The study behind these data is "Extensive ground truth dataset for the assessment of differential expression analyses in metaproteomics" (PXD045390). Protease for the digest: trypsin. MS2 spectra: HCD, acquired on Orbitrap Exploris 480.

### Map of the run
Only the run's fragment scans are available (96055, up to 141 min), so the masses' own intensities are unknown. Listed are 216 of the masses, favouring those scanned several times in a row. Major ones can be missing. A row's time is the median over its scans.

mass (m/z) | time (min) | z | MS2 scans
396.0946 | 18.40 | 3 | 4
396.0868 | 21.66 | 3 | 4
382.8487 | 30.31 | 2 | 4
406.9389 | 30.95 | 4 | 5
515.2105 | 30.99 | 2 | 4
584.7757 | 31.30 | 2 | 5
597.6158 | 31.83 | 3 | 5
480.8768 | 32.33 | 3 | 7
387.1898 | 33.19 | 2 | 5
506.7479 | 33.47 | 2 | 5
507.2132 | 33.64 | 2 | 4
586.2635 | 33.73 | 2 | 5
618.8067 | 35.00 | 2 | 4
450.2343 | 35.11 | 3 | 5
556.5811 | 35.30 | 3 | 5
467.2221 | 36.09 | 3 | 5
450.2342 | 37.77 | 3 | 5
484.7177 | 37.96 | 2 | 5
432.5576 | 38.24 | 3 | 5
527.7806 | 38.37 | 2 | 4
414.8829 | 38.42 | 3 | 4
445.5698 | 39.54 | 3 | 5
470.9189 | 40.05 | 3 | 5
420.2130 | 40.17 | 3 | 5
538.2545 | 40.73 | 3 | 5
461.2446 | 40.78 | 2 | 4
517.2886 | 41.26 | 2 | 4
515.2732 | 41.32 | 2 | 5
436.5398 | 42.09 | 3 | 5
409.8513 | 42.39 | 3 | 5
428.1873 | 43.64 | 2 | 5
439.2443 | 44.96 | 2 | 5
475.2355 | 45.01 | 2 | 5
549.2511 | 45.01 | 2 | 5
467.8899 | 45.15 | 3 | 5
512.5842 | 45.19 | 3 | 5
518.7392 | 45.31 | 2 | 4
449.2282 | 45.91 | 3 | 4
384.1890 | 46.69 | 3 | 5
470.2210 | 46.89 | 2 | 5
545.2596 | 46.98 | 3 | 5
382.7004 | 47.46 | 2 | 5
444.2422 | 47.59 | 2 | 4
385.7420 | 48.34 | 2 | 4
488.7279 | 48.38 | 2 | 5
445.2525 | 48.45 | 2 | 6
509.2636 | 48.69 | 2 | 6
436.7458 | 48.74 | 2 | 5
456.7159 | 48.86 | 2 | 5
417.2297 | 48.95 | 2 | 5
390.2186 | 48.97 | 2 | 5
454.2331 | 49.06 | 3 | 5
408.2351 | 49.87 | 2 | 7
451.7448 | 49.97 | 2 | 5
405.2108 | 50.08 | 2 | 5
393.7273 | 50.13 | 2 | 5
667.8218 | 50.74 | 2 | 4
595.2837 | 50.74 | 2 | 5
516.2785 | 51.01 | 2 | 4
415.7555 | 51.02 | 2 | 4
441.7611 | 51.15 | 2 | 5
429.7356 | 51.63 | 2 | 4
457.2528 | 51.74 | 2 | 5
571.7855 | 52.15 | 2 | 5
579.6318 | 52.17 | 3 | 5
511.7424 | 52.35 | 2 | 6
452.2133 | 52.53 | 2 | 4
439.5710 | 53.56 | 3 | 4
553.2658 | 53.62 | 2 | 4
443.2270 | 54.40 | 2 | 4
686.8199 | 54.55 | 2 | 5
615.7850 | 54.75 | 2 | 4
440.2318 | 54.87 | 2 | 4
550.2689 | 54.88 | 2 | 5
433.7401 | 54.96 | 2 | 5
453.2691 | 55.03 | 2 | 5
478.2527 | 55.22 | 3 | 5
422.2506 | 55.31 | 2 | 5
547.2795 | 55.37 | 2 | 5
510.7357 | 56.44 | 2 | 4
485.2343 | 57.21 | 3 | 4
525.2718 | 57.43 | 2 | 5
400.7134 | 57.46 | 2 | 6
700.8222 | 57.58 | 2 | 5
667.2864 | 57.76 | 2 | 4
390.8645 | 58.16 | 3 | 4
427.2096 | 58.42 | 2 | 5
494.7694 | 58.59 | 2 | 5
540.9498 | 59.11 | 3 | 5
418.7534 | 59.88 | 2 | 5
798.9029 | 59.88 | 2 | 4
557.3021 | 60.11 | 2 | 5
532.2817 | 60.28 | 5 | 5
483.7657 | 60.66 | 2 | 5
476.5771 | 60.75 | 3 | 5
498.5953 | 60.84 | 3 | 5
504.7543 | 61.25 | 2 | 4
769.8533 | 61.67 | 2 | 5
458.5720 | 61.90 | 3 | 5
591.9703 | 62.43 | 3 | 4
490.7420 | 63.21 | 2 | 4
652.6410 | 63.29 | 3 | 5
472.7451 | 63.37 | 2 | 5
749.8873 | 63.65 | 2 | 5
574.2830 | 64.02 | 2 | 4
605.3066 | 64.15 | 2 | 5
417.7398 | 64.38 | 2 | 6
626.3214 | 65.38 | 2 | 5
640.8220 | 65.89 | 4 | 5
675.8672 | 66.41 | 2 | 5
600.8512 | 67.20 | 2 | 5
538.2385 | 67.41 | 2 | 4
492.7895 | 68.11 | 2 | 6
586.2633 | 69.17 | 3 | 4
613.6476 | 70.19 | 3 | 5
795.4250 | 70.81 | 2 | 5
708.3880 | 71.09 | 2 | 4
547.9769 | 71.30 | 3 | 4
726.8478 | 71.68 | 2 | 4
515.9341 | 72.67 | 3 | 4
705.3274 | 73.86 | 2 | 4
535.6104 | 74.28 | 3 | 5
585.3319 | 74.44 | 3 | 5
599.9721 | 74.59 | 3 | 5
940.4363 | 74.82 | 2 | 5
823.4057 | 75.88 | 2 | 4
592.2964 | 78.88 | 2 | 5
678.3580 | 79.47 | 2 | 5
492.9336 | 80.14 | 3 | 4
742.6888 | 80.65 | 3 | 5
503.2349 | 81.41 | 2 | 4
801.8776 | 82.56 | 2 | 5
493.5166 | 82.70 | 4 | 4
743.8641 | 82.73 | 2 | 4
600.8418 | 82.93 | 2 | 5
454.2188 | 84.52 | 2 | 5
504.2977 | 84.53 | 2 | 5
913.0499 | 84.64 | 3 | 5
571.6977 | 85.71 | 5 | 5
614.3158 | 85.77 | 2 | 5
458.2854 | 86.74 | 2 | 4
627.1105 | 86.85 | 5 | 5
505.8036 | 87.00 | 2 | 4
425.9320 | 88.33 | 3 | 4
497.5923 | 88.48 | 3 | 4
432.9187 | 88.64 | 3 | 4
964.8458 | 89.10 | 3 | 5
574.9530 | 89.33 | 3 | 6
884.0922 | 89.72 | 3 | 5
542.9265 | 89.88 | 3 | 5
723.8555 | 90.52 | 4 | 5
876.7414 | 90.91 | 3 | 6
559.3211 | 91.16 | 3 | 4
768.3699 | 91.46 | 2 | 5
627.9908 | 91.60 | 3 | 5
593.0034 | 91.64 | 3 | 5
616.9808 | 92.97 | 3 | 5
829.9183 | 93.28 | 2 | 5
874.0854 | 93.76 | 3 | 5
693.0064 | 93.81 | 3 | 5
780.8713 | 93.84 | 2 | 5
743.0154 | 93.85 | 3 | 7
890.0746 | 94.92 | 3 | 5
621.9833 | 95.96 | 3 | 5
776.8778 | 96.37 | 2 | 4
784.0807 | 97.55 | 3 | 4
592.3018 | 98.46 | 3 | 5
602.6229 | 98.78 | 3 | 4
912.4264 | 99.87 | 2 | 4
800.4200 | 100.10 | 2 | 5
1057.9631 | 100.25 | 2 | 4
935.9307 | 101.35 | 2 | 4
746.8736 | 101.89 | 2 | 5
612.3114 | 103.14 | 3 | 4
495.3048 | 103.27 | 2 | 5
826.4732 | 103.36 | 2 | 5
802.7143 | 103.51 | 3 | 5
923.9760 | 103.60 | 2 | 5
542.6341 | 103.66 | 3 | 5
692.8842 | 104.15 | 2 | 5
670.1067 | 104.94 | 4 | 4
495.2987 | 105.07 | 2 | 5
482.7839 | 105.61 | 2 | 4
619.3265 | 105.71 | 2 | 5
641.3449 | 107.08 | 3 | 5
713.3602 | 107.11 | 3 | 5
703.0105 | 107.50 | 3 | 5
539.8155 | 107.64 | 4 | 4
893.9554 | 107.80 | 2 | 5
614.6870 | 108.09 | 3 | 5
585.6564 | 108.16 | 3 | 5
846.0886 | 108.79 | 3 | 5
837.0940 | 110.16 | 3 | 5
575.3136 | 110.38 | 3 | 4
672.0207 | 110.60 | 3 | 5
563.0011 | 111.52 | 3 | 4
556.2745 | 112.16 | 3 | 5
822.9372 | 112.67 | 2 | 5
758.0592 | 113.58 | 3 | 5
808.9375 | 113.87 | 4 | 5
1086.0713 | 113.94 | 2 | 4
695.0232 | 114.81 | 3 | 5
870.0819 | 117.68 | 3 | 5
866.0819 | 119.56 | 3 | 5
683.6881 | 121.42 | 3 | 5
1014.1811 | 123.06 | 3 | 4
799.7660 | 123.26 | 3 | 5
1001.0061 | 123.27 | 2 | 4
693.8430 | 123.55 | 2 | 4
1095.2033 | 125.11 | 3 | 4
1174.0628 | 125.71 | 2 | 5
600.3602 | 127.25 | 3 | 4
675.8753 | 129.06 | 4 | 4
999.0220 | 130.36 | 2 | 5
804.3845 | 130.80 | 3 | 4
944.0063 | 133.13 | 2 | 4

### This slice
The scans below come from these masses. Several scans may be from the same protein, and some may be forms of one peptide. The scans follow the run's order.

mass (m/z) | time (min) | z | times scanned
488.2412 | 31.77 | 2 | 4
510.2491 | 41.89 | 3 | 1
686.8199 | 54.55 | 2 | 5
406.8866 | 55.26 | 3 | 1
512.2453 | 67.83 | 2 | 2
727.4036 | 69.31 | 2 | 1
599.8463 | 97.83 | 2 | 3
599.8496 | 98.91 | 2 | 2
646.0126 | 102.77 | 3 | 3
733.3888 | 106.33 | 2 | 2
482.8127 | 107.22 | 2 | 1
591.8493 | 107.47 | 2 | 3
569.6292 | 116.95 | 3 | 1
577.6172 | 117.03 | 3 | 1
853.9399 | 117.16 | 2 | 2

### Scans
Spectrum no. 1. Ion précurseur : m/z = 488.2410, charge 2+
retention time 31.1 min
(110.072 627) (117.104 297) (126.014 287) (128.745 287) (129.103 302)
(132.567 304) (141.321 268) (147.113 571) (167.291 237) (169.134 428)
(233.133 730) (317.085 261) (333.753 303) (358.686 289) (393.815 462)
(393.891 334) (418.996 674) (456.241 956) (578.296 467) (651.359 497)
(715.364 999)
Candidate: no confident match

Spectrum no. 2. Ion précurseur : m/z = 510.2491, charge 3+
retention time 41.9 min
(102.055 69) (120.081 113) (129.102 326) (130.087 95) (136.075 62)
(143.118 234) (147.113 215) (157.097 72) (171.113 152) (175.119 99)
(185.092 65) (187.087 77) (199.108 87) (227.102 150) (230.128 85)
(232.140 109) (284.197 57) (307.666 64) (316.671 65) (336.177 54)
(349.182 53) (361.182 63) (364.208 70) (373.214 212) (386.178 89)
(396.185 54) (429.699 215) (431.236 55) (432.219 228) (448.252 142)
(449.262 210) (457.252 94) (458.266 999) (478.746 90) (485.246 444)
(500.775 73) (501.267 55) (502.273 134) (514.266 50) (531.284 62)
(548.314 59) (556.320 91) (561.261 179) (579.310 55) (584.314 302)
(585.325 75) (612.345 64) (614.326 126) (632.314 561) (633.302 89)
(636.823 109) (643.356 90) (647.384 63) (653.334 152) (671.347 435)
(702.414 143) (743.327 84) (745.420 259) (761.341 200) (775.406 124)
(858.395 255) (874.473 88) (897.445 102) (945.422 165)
Candidate: RDNVVSPEAEAEGR (99%)
Source protein: NADH-ubiquinone oxidoreductase subunit (RL0329, Q1MMI3, Rhizobium johnstonii)
Ion assignments:
102.055: immonium E
175.119: y1
232.140: y2
336.177: b6^2
361.182: y3
386.178: b3
429.699: y8^2
432.219: y4
457.252: a4
485.246: b4
556.320: a5
561.261: y5
584.314: b5
653.334: b6-18
671.347: b6
743.327: y7-18
761.341: y7
858.395: y8
897.445: b8
945.422: y9

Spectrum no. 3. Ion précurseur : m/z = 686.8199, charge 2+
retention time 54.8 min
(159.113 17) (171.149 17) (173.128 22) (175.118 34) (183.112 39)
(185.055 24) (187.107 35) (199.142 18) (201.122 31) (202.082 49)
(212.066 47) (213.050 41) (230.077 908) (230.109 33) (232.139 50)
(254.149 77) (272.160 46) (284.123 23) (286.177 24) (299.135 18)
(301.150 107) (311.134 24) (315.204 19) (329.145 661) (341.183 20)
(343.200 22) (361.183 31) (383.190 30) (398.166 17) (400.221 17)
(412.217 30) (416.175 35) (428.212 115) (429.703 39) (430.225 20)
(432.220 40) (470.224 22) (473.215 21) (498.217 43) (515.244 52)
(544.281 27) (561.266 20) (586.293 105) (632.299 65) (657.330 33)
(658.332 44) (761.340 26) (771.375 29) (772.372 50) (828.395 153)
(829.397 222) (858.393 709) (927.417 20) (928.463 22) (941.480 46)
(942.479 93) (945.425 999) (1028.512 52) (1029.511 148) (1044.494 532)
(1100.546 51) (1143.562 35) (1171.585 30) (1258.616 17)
Relative to scan 2, the neutral mass is about 156.10 Da lighter. The peaks in common include scan 2's y2, y3, y4, y5, y7, y8, y8^2 and y9. Shifted by that mass: scan 2's b3 to 230.077 (b2 here), b4 to 329.145 (b3 here), b5 to 428.212 (b4 here), b6 to 515.244 (b5 here).
Candidate: DNVVSPEAEAEGR (99%)
Source protein: NADH-ubiquinone oxidoreductase subunit (RL0329, Q1MMI3, Rhizobium johnstonii)
Ion assignments:
159.113: int(VS-28)
171.149: int(VV-28)
175.118: y1
187.107: int(VS)
199.142: int(VV)
202.082: a2
212.066: b2-18
213.050: b2-17
230.077: b2
232.139: y2
286.177: int(VVS)
301.150: a3
311.134: b3-18
329.145: b3
361.183: y3
400.221: a4
428.212: b4
429.703: y8^2
432.220: y4
473.215: y9^2
498.217: b5-17
515.244: b5
561.266: y5
632.299: y6
761.340: y7
858.393: y8
927.417: y9-18
945.425: y9
1044.494: y10
1143.562: y11
Another precursor seems to contribute: LSAASLGNAPQGER (2+, m/z 685.86): b2 201.122, b3 272.160, y5 586.293, y6 657.330, y7 771.375, y8 828.395, y9 941.480, y10 1028.512

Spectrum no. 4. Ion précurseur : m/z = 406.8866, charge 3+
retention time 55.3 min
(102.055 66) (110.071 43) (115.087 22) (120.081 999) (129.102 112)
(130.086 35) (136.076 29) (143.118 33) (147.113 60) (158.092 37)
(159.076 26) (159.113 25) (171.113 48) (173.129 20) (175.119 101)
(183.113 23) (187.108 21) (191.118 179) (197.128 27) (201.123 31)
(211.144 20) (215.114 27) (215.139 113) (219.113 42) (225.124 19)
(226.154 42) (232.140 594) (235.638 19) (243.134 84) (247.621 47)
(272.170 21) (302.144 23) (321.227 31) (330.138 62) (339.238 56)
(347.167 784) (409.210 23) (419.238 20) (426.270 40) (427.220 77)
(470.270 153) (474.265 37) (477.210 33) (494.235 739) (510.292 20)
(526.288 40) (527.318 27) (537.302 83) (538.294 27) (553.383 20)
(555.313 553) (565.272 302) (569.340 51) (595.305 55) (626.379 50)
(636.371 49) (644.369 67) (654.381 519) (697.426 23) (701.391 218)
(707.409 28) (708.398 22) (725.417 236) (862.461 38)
Candidate: unknown

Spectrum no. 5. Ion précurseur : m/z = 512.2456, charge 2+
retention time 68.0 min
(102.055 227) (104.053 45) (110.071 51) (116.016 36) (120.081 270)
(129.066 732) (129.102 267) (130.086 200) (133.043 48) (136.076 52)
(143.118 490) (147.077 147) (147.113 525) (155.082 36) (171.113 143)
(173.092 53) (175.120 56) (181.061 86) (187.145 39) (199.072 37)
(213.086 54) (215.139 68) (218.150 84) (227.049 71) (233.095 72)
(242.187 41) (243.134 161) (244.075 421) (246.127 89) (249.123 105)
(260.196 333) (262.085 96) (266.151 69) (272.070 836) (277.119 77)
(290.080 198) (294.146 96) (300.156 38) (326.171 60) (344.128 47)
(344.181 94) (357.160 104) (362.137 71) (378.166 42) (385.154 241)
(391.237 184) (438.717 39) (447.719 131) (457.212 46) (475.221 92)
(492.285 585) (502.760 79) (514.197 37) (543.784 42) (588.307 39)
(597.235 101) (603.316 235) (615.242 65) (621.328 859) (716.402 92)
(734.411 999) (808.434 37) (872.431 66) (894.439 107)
Candidate: EC(cam)LETMLK (99%)
Source protein: NADH-ubiquinone oxidoreductase subunit (RL0329, Q1MMI3, Rhizobium johnstonii)
Ion assignments:
102.055: a1
104.053: immonium M
129.102: y1-18
130.086: y1-17
133.043: immonium C(cam)
147.113: y1
215.139: int(LE-28)
233.095: int(TM)
242.187: y2-18
243.134: int(LE)
260.196: y2
262.085: a2
272.070: b2-18
290.080: b2
326.171: int(LET-18)
344.128: int(ETM-18)
344.181: int(LET)
362.137: int(ETM)
385.154: b3-18
391.237: y3
438.717: y7-18^2
447.719: y7^2
475.221: int(LETM)
492.285: y4
514.197: b4-18
603.316: y5-18
615.242: b5-18
621.328: y5
716.402: y6-18
734.411: y6
894.439: y7

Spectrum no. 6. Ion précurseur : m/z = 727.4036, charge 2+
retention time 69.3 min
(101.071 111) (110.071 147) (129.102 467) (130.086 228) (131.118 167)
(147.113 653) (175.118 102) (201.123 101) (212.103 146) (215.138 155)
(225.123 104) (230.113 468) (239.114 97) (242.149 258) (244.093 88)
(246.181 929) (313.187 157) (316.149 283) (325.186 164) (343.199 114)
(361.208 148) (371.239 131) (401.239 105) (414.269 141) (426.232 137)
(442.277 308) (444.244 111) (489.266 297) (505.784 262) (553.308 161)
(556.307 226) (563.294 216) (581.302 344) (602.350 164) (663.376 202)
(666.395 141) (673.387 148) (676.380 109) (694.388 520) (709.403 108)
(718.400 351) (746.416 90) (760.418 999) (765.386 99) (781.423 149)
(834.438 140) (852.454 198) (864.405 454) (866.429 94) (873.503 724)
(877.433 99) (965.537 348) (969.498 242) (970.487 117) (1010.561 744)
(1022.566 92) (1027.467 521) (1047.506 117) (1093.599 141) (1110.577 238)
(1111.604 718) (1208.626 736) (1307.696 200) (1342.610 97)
Candidate: GATLTHISAIGADVK (99%)
Source protein: NADH-ubiquinone oxidoreductase subunit (RL0329, Q1MMI3, Rhizobium johnstonii)
Ion assignments:
101.071: a2
110.071: immonium H
129.102: y1-18
130.086: y1-17
147.113: y1
201.123: int(IS)
212.103: b3-18
215.138: int(TL)
230.113: b3
239.114: int(TH)
242.149: int(AIG)
244.093: int(GAD)
246.181: y2
313.187: int(AIGA)
325.186: b4-18
343.199: b4
361.208: y3
426.232: b5-18
444.244: b5
489.266: y5
505.784: y10^2
553.308: a6
556.307: y11^2
563.294: b6-18
581.302: b6
602.350: y6
663.376: y13^2
666.395: a7
673.387: y7
676.380: b7-18
694.388: b7
718.400: precursor-18^2
760.418: y8
781.423: b8
834.438: b9-18
852.454: b9
873.503: y9
965.537: b10
1010.561: y10
1022.566: b11
1093.599: b12
1111.604: y11
1208.626: b13
1307.696: b14

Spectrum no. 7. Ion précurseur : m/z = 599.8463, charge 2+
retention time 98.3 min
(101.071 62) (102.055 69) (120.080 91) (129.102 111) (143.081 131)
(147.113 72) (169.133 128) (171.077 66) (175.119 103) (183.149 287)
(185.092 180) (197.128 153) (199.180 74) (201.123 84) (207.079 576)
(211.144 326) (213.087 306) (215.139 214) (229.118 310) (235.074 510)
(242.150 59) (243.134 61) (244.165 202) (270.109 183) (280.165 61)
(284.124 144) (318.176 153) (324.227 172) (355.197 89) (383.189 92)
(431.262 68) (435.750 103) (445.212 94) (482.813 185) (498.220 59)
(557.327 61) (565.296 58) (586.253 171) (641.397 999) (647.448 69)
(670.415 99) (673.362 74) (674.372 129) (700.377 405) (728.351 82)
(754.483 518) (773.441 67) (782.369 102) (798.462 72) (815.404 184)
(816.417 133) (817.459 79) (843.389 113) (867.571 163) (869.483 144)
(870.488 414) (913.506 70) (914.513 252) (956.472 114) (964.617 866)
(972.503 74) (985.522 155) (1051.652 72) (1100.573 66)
Candidate: M(ox)SPILPLIGGGK (99%)
Source protein: NADH-ubiquinone oxidoreductase subunit (RL0329, Q1MMI3, Rhizobium johnstonii)
Ion assignments:
129.102: y1-18
147.113: y1
171.077: b2-64
207.079: a2
235.074: b2
318.176: y4
324.227: int(PIL)
431.262: y5
445.212: b4
482.813: y10^2
641.397: y7
647.448: int(PILPLI)
754.483: y8
867.571: y9
964.617: y10
1051.652: y11
Another precursor seems to contribute: DPGLDPEWIR (2+, m/z 599.29): y1 175.119, b2 213.087, b3 270.109, b5 498.220, y5 700.377, y6 815.404

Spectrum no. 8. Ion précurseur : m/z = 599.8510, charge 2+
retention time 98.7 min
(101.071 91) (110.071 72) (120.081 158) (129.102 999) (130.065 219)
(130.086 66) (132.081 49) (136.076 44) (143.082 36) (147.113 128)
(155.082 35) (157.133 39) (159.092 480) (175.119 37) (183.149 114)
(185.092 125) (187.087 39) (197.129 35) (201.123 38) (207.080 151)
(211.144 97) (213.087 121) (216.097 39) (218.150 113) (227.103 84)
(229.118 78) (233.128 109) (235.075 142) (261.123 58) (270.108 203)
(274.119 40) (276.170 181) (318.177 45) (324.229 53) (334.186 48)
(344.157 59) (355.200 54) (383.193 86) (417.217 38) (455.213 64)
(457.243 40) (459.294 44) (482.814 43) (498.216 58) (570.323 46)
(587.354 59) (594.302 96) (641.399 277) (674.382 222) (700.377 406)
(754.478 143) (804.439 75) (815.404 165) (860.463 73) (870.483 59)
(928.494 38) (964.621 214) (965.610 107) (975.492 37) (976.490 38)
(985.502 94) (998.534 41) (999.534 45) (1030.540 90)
The same precursor as scan 7 and at about the same time. Shared peaks include scan 7's b2, y1, y4, y7, y8, y10 and y10^2.
Candidate: M(ox)SPILPLIGGGK (90%)
Source protein: NADH-ubiquinone oxidoreductase subunit (RL0329, Q1MMI3, Rhizobium johnstonii)
Ion assignments:
129.102: y1-18
130.086: y1-17
147.113: y1
207.080: a2
235.075: b2
318.177: y4
482.814: y10^2
641.399: y7
754.478: y8
964.621: y10
Another precursor seems to contribute: FKPYPVHPLPEIDWSQQIAK (4+, m/z 599.07): y2 218.150, b2 276.170, y4 459.294, y5 587.354, y6 674.382, y7 860.463, y8 975.492

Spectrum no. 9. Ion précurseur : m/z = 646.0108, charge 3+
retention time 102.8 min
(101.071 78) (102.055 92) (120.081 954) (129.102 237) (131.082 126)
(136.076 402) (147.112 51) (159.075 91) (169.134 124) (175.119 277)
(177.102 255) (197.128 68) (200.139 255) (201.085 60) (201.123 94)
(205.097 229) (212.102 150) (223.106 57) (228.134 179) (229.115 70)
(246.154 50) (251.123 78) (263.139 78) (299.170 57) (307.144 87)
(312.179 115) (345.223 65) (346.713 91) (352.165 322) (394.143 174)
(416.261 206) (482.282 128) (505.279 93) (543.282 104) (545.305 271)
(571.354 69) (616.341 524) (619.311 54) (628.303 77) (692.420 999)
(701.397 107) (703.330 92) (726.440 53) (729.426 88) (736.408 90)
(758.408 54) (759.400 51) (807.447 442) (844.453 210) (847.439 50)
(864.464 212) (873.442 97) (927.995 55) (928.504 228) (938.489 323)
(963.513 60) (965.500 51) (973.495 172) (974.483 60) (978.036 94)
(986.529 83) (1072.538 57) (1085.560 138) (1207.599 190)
Candidate: TKFQPVYVEDIAEAVAR (99%)
Source protein: NADH-ubiquinone oxidoreductase subunit (RL0329, Q1MMI3, Rhizobium johnstonii)
Ion assignments:
101.071: immonium Q
102.055: immonium E
120.081: immonium F
136.076: immonium Y
175.119: y1
246.154: y2
345.223: y3
416.261: y4
505.279: b4
545.305: y5
616.341: y6
701.397: b6
703.330: int(PVYVED)
729.426: y7
844.453: y8
847.439: b7-17
864.464: b7
973.495: y9
1207.599: b10

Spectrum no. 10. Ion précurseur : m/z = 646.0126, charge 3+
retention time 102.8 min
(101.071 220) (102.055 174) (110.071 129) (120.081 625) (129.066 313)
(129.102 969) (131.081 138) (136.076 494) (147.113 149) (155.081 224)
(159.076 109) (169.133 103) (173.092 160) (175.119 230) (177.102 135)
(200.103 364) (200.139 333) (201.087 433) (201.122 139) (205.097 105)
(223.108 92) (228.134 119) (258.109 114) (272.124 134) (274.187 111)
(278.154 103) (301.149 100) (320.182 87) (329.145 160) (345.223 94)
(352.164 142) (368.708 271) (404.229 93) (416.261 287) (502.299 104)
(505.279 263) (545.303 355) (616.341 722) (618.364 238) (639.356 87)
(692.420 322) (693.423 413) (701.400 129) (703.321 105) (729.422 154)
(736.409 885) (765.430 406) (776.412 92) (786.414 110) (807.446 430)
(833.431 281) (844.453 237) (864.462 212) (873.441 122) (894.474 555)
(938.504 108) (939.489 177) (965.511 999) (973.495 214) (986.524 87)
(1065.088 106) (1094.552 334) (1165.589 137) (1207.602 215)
The same precursor as scan 9 and at about the same time. The peaks in common include scan 9's y1, y3, y4, y5, y6, y7, y8 and y9.
Candidate: TKFQPVYVEDIAEAVAR (99%)
Source protein: NADH-ubiquinone oxidoreductase subunit (RL0329, Q1MMI3, Rhizobium johnstonii)
Ion assignments:
101.071: immonium Q
102.055: immonium E
120.081: immonium F
136.076: immonium Y
175.119: y1
272.124: int(AEA)
345.223: y3
404.229: int(KFQ)
416.261: y4
505.279: b4
545.303: y5
616.341: y6
701.400: b6
729.422: y7
844.453: y8
864.462: b7
973.495: y9
1207.602: b10

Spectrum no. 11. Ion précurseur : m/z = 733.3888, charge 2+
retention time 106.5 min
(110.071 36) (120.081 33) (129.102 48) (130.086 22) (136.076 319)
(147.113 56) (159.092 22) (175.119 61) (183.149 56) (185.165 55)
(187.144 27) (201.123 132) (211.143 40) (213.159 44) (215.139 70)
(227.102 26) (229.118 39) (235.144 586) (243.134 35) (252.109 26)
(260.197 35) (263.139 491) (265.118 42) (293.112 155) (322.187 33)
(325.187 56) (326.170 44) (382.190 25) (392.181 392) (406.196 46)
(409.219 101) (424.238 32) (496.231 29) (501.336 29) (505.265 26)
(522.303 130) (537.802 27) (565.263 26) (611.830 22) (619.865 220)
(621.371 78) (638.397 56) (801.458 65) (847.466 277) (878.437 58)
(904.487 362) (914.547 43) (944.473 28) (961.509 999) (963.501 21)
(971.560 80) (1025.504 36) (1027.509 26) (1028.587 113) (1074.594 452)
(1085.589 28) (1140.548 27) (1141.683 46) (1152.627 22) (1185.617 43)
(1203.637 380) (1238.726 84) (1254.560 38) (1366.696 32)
Candidate: VYELGGPEVLSFR (99%)
Source protein: NADH-ubiquinone oxidoreductase subunit (RL0329, Q1MMI3, Rhizobium johnstonii)
Ion assignments:
120.081: immonium F
136.076: immonium Y
175.119: y1
185.165: int(VL-28)
201.123: int(LS)
213.159: int(VL)
215.139: int(EL-28)
227.102: int(PE)
235.144: a2
243.134: int(EL)
263.139: b2
265.118: int(YE-28)
293.112: int(YE)
322.187: y2
325.187: int(LGGP)
392.181: b3
406.196: int(YEL)
409.219: y3
424.238: y7^2
505.265: b4
522.303: y4
537.802: y10^2
621.371: y5
847.466: y7
904.487: y8
944.473: b9
961.509: y9
1074.594: y10
1185.617: y11-18
1203.637: y11
1366.696: y12
Another precursor seems to contribute: DLPLNLYHIQLK (2+, m/z 733.92): y1 147.113, b2 229.118, y2 260.197, b3 326.170, y4 501.336, y5 638.397, y6 801.458, y7 914.547, y8 1028.587, y10 1238.726

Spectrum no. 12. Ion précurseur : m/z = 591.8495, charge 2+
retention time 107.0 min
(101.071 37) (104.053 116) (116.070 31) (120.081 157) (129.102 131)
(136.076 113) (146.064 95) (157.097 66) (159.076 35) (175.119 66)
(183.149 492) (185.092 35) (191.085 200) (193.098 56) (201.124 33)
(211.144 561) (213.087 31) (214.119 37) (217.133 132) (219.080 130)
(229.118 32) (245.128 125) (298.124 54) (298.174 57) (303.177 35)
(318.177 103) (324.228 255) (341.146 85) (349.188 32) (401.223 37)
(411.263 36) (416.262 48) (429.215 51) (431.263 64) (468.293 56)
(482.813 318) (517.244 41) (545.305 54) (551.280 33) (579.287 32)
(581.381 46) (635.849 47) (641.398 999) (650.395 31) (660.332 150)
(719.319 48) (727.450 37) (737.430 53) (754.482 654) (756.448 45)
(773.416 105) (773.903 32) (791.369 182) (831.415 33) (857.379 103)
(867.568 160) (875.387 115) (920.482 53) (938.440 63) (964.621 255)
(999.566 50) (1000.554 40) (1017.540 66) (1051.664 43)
Compared with scan 7, this peptide measures about 15.99 Da lighter. Recurring here: that scan's y4, y5, y7, y8, y9, y10 and y10^2. Shifted by that mass: scan 7's b2 to 219.080, b4 to 429.215.
Candidate: MSPILPLIGGGK (99%)
Source protein: NADH-ubiquinone oxidoreductase subunit (RL0329, Q1MMI3, Rhizobium johnstonii)
Ion assignments:
104.053: immonium M
129.102: y1-18
157.097: int(SP-28)
183.149: int(PI-28)
185.092: int(SP)
191.085: a2
211.144: int(PI)
219.080: b2
298.124: b3-18
298.174: int(SPI)
318.177: y4
324.228: int(PIL)
401.223: a4
411.263: int(SPIL)
429.215: b4
431.263: y5
482.813: y10^2
641.398: y7
754.482: y8
867.568: y9
964.621: y10
Another precursor seems to contribute: RTPLLSSPFLDEIAGR (3+, m/z 591.33): y1 175.119, y3 303.177, y4 416.262, b4 468.293, y5 545.305, b5 581.381, y6 660.332, y7 773.416, y8 920.482, b9 999.566, y9 1017.540

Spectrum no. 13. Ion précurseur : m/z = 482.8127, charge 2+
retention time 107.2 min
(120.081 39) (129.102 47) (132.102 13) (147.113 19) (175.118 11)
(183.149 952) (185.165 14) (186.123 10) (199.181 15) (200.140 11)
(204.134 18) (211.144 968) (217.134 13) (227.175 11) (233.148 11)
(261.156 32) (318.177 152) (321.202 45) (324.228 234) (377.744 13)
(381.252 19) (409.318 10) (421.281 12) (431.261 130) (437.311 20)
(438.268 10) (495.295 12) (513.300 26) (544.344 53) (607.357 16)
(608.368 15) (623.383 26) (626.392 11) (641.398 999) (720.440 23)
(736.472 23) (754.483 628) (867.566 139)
Relative to scan 12, the neutral mass is about 218.07 Da lighter. Shared peaks include scan 12's y4, y5, y7, y8 and y9. Moved by the same mass: that scan's b4 to 211.144 (b2 here).
Candidate: PILPLIGGGK (99%)
Source protein: NADH-ubiquinone oxidoreductase subunit (RL0329, Q1MMI3, Rhizobium johnstonii)
Ion assignments:
129.102: y1-18
147.113: y1
183.149: a2
186.123: y2-18
199.181: int(IL-28)
204.134: y2
211.144: b2
227.175: int(IL)
261.156: y3
318.177: y4
321.202: y7^2
324.228: b3
377.744: y8^2
381.252: int(PLIG)
421.281: b4
431.261: y5
437.311: int(ILPL)
438.268: int(PLIGG)
495.295: int(PLIGGG)
544.344: y6
641.398: y7
754.483: y8
867.566: y9

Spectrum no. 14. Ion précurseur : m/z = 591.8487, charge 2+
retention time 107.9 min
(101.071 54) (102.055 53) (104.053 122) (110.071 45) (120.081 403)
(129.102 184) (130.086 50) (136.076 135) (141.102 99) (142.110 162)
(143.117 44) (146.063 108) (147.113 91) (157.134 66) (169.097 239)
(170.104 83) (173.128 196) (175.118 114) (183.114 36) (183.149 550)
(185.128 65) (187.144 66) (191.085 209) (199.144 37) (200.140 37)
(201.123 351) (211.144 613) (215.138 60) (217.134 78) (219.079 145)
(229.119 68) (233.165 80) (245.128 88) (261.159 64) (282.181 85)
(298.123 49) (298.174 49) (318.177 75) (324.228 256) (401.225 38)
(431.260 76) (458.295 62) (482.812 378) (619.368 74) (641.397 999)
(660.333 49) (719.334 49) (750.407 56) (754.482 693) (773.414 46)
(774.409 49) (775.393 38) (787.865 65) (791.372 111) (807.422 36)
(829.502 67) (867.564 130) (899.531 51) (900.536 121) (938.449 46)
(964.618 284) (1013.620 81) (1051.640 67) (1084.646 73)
Same precursor as scan 12. Recurring here: that scan's b2, y4, y5, y7, y8, y9, y10 and y10^2.
Candidate: MSPILPLIGGGK (99%)
Source protein: NADH-ubiquinone oxidoreductase subunit (RL0329, Q1MMI3, Rhizobium johnstonii)
Ion assignments:
104.053: immonium M
129.102: y1-18
130.086: y1-17
147.113: y1
191.085: a2
219.079: b2
261.159: y3
298.123: b3-18
298.174: int(SPI)
318.177: y4
324.228: int(PIL)
431.260: y5
482.812: y10^2
641.397: y7
754.482: y8
867.564: y9
964.618: y10
1051.640: y11

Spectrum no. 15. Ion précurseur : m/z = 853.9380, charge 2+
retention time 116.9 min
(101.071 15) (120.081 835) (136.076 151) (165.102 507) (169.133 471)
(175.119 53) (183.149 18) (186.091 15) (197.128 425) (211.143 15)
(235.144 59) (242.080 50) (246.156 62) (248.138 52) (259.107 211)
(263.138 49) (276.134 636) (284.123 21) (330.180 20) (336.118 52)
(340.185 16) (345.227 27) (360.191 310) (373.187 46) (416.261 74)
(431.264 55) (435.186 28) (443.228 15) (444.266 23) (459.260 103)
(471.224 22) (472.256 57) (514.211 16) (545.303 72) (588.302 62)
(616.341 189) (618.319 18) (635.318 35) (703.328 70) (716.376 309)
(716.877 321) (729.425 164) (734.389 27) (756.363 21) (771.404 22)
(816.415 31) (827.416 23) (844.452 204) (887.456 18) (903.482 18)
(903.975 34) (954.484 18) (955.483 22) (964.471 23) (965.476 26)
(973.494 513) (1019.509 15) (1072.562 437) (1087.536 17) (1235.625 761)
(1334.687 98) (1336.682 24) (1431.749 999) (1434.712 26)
Compared with scan 9, this peptide measures about 229.15 Da lighter. Recurring here: that scan's y2, y3, y4, y5, y6, y7, y8 and y9. Moved by the same mass: that scan's b4 to 276.134 (b2 here), b6 to 472.256 (b4 here), b7 to 635.318 (b5 here).
Candidate: FQPVYVEDIAEAVAR (99%)
Source protein: NADH-ubiquinone oxidoreductase subunit (RL0329, Q1MMI3, Rhizobium johnstonii)
Ion assignments:
101.071: immonium Q
120.081: immonium F
136.076: immonium Y
169.133: int(PV-28)
175.119: y1
197.128: int(PV)
235.144: int(VY-28)
246.156: y2
248.138: a2
259.107: b2-17
263.138: int(VY)
276.134: b2
345.227: y3
360.191: int(PVY)
373.187: b3
416.261: y4
459.260: int(PVYV)
472.256: b4
545.303: y5
588.302: int(PVYVE)
616.341: y6
618.319: y11^2
635.318: b5
703.328: int(PVYVED)
716.376: y13^2
716.877: y13^2 M+1
729.425: y7
734.389: b6
771.404: y14-18^2
844.452: y8
955.483: y9-18
973.494: y9
1072.562: y10
1235.625: y11
1334.687: y12
1431.749: y13
Another precursor seems to contribute: DGYVVDVPADTELETPLEIQFIHAGGQTHTR (4+, m/z 852.92): b3 336.118, b4 435.186, y8 827.416, y9 964.471

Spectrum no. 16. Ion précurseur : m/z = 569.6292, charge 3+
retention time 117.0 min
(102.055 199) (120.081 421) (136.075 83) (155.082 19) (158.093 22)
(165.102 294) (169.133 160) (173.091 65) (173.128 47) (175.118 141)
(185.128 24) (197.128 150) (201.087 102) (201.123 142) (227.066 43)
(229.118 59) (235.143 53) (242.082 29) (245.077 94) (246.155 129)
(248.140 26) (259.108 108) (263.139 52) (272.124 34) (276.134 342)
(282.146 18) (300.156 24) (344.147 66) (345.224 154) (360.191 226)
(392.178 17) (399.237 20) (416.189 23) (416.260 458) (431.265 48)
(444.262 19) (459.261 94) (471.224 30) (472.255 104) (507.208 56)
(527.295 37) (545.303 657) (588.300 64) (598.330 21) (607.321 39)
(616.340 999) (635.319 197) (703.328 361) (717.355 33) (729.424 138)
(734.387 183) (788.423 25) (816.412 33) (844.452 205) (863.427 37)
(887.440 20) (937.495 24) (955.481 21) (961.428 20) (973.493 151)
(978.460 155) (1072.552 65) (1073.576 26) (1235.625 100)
The same neutral mass as scan 15, in a different charge state and at about the same time. Recurring here: scan 15's y4, y5, y6, y7, y8, y9, y10 and y11.
Candidate: FQPVYVEDIAEAVAR (99%)
Source protein: NADH-ubiquinone oxidoreductase subunit (RL0329, Q1MMI3, Rhizobium johnstonii)
Ion assignments:
102.055: immonium E
120.081: immonium F
136.075: immonium Y
158.093: y1-17
169.133: int(PV-28)
173.091: int(AE-28)
175.118: y1
185.128: int(IA)
197.128: int(PV)
201.087: int(AE)
201.123: int(VE-28)
227.066: int(ED-18)
229.118: int(VE)
235.143: int(VY-28)
245.077: int(ED)
246.155: y2
248.140: a2
259.108: b2-17
263.139: int(VY)
272.124: int(AEA)
276.134: b2
300.156: int(DIA)
344.147: int(VED)
345.224: y3
360.191: int(PVY)
392.178: int(YVE)
399.237: y4-17
416.260: y4
444.262: a4
459.261: int(PVYV)
472.255: b4
507.208: int(YVED)
527.295: y5-18
545.303: y5
588.300: int(PVYVE)
598.330: y6-18
607.321: a5
616.340: y6
635.319: b5
703.328: int(PVYVED)
717.355: b6-17
729.424: y7
734.387: b6
844.452: y8
863.427: b7
955.481: y9-18
961.428: b8-17
973.493: y9
978.460: b8
1072.552: y10
1235.625: y11

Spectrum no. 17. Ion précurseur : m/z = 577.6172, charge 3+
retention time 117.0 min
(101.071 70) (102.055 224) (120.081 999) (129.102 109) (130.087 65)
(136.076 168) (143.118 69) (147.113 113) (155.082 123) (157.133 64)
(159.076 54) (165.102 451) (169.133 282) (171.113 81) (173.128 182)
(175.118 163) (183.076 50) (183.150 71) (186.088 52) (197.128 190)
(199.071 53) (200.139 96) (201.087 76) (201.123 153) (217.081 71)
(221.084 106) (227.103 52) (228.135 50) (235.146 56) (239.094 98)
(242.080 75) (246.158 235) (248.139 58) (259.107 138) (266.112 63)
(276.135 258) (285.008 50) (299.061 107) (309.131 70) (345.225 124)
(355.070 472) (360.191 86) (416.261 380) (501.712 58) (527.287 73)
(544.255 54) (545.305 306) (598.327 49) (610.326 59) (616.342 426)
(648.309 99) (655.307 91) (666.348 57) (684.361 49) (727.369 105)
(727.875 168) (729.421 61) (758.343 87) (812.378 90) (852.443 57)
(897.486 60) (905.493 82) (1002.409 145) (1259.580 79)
Against scan 16, the neutral mass is about 23.96 Da heavier. The peaks in common include that scan's b2, y1, y2, y3, y4, y5, y6 and y7. Shifted by that mass: that scan's b8 to 1002.409, y11 to 1259.580.
Candidate: FQPVYVEDIAEAVAR with an aluminium ion in place of three protons (+23.958 Da); the site is not settled (90%)
Source protein: NADH-ubiquinone oxidoreductase subunit (RL0329, Q1MMI3, Rhizobium johnstonii)
Ion assignments:
101.071: immonium Q
102.055: immonium E
120.081: immonium F
136.076: immonium Y
143.118: int(AV-28)
169.133: int(PV-28)
171.113: int(AV)
175.118: y1
183.076: int(AE-18)
197.128: int(PV)
201.087: int(AE)
246.158: y2
248.139: a2
259.107: b2-17
276.135: b2
345.225: y3
360.191: int(PVY)
416.261: y4
527.287: y5-18
545.305: y5
598.327: y6-18
616.342: y6
729.421: y7
1002.409: b8
1259.580: y11

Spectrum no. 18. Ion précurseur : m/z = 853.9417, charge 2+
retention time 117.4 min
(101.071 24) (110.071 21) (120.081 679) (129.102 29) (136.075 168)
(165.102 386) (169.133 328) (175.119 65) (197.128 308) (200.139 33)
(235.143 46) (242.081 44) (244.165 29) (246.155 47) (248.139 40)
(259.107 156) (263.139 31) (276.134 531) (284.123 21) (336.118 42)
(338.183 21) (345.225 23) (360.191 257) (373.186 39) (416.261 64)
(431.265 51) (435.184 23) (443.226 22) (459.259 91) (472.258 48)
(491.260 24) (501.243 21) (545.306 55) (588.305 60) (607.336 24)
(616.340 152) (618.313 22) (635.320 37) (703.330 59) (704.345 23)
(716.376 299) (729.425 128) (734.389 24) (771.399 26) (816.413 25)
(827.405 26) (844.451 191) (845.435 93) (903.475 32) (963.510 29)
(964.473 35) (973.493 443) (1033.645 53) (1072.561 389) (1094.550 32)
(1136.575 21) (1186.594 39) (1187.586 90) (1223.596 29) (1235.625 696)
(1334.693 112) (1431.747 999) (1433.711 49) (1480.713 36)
The same neutral mass as scan 16, in a different charge state and at about the same time. Shared peaks include that scan's y4, y5, y6, y7, y8, y9, y10 and y11.
Candidate: FQPVYVEDIAEAVAR (99%)
Source protein: NADH-ubiquinone oxidoreductase subunit (RL0329, Q1MMI3, Rhizobium johnstonii)
Ion assignments:
101.071: immonium Q
120.081: immonium F
136.075: immonium Y
169.133: int(PV-28)
175.119: y1
197.128: int(PV)
235.143: int(VY-28)
246.155: y2
248.139: a2
259.107: b2-17
263.139: int(VY)
276.134: b2
345.225: y3
360.191: int(PVY)
373.186: b3
416.261: y4
459.259: int(PVYV)
472.258: b4
545.306: y5
588.305: int(PVYVE)
616.340: y6
618.313: y11^2
635.320: b5
703.330: int(PVYVED)
716.376: y13^2
729.425: y7
734.389: b6
771.399: y14-18^2
844.451: y8
973.493: y9
1072.561: y10
1235.625: y11
1334.693: y12
1431.747: y13
Another precursor seems to contribute: DGYVVDVPADTELETPLEIQFIHAGGQTHTR (4+, m/z 852.92): b3 336.118, b4 435.184, y8 827.405, y9 964.473

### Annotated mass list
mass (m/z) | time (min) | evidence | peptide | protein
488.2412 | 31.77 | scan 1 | no label | -
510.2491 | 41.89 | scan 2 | RDNVVSPEAEAEGR | NADH-ubiquinone oxidoreductase subunit (Q1MMI3)
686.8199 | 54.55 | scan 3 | DNVVSPEAEAEGR | NADH-ubiquinone oxidoreductase subunit (Q1MMI3)
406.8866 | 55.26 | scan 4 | no label | -
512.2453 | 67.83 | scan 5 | EC(cam)LETMLK | NADH-ubiquinone oxidoreductase subunit (Q1MMI3)
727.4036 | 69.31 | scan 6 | GATLTHISAIGADVK | NADH-ubiquinone oxidoreductase subunit (Q1MMI3)
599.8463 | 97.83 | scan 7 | M(ox)SPILPLIGGGK | NADH-ubiquinone oxidoreductase subunit (Q1MMI3)
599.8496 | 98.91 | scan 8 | M(ox)SPILPLIGGGK | NADH-ubiquinone oxidoreductase subunit (Q1MMI3)
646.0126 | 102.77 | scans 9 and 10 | TKFQPVYVEDIAEAVAR | NADH-ubiquinone oxidoreductase subunit (Q1MMI3)
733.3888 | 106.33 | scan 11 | VYELGGPEVLSFR | NADH-ubiquinone oxidoreductase subunit (Q1MMI3)
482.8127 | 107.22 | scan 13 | PILPLIGGGK | NADH-ubiquinone oxidoreductase subunit (Q1MMI3)
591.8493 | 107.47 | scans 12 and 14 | MSPILPLIGGGK | NADH-ubiquinone oxidoreductase subunit (Q1MMI3)
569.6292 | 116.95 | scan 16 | FQPVYVEDIAEAVAR | NADH-ubiquinone oxidoreductase subunit (Q1MMI3)
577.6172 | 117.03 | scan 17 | FQPVYVEDIAEAVAR with an aluminium ion in place of three protons (+23.958 Da); the site is not settled | NADH-ubiquinone oxidoreductase subunit (Q1MMI3)
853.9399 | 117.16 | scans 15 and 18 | FQPVYVEDIAEAVAR | NADH-ubiquinone oxidoreductase subunit (Q1MMI3)

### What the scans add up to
- Scans 2, 3, 5, 6, 7, 8, 9, 10, 11, 12, 13, 14, 15, 16, 17 and 18: 9 peptides of NADH-ubiquinone oxidoreductase subunit (RL0329, Q1MMI3, Rhizobium johnstonii). These scans cover residues 113-127, 175-203, 214-234 and 277-290 of its 326 residues.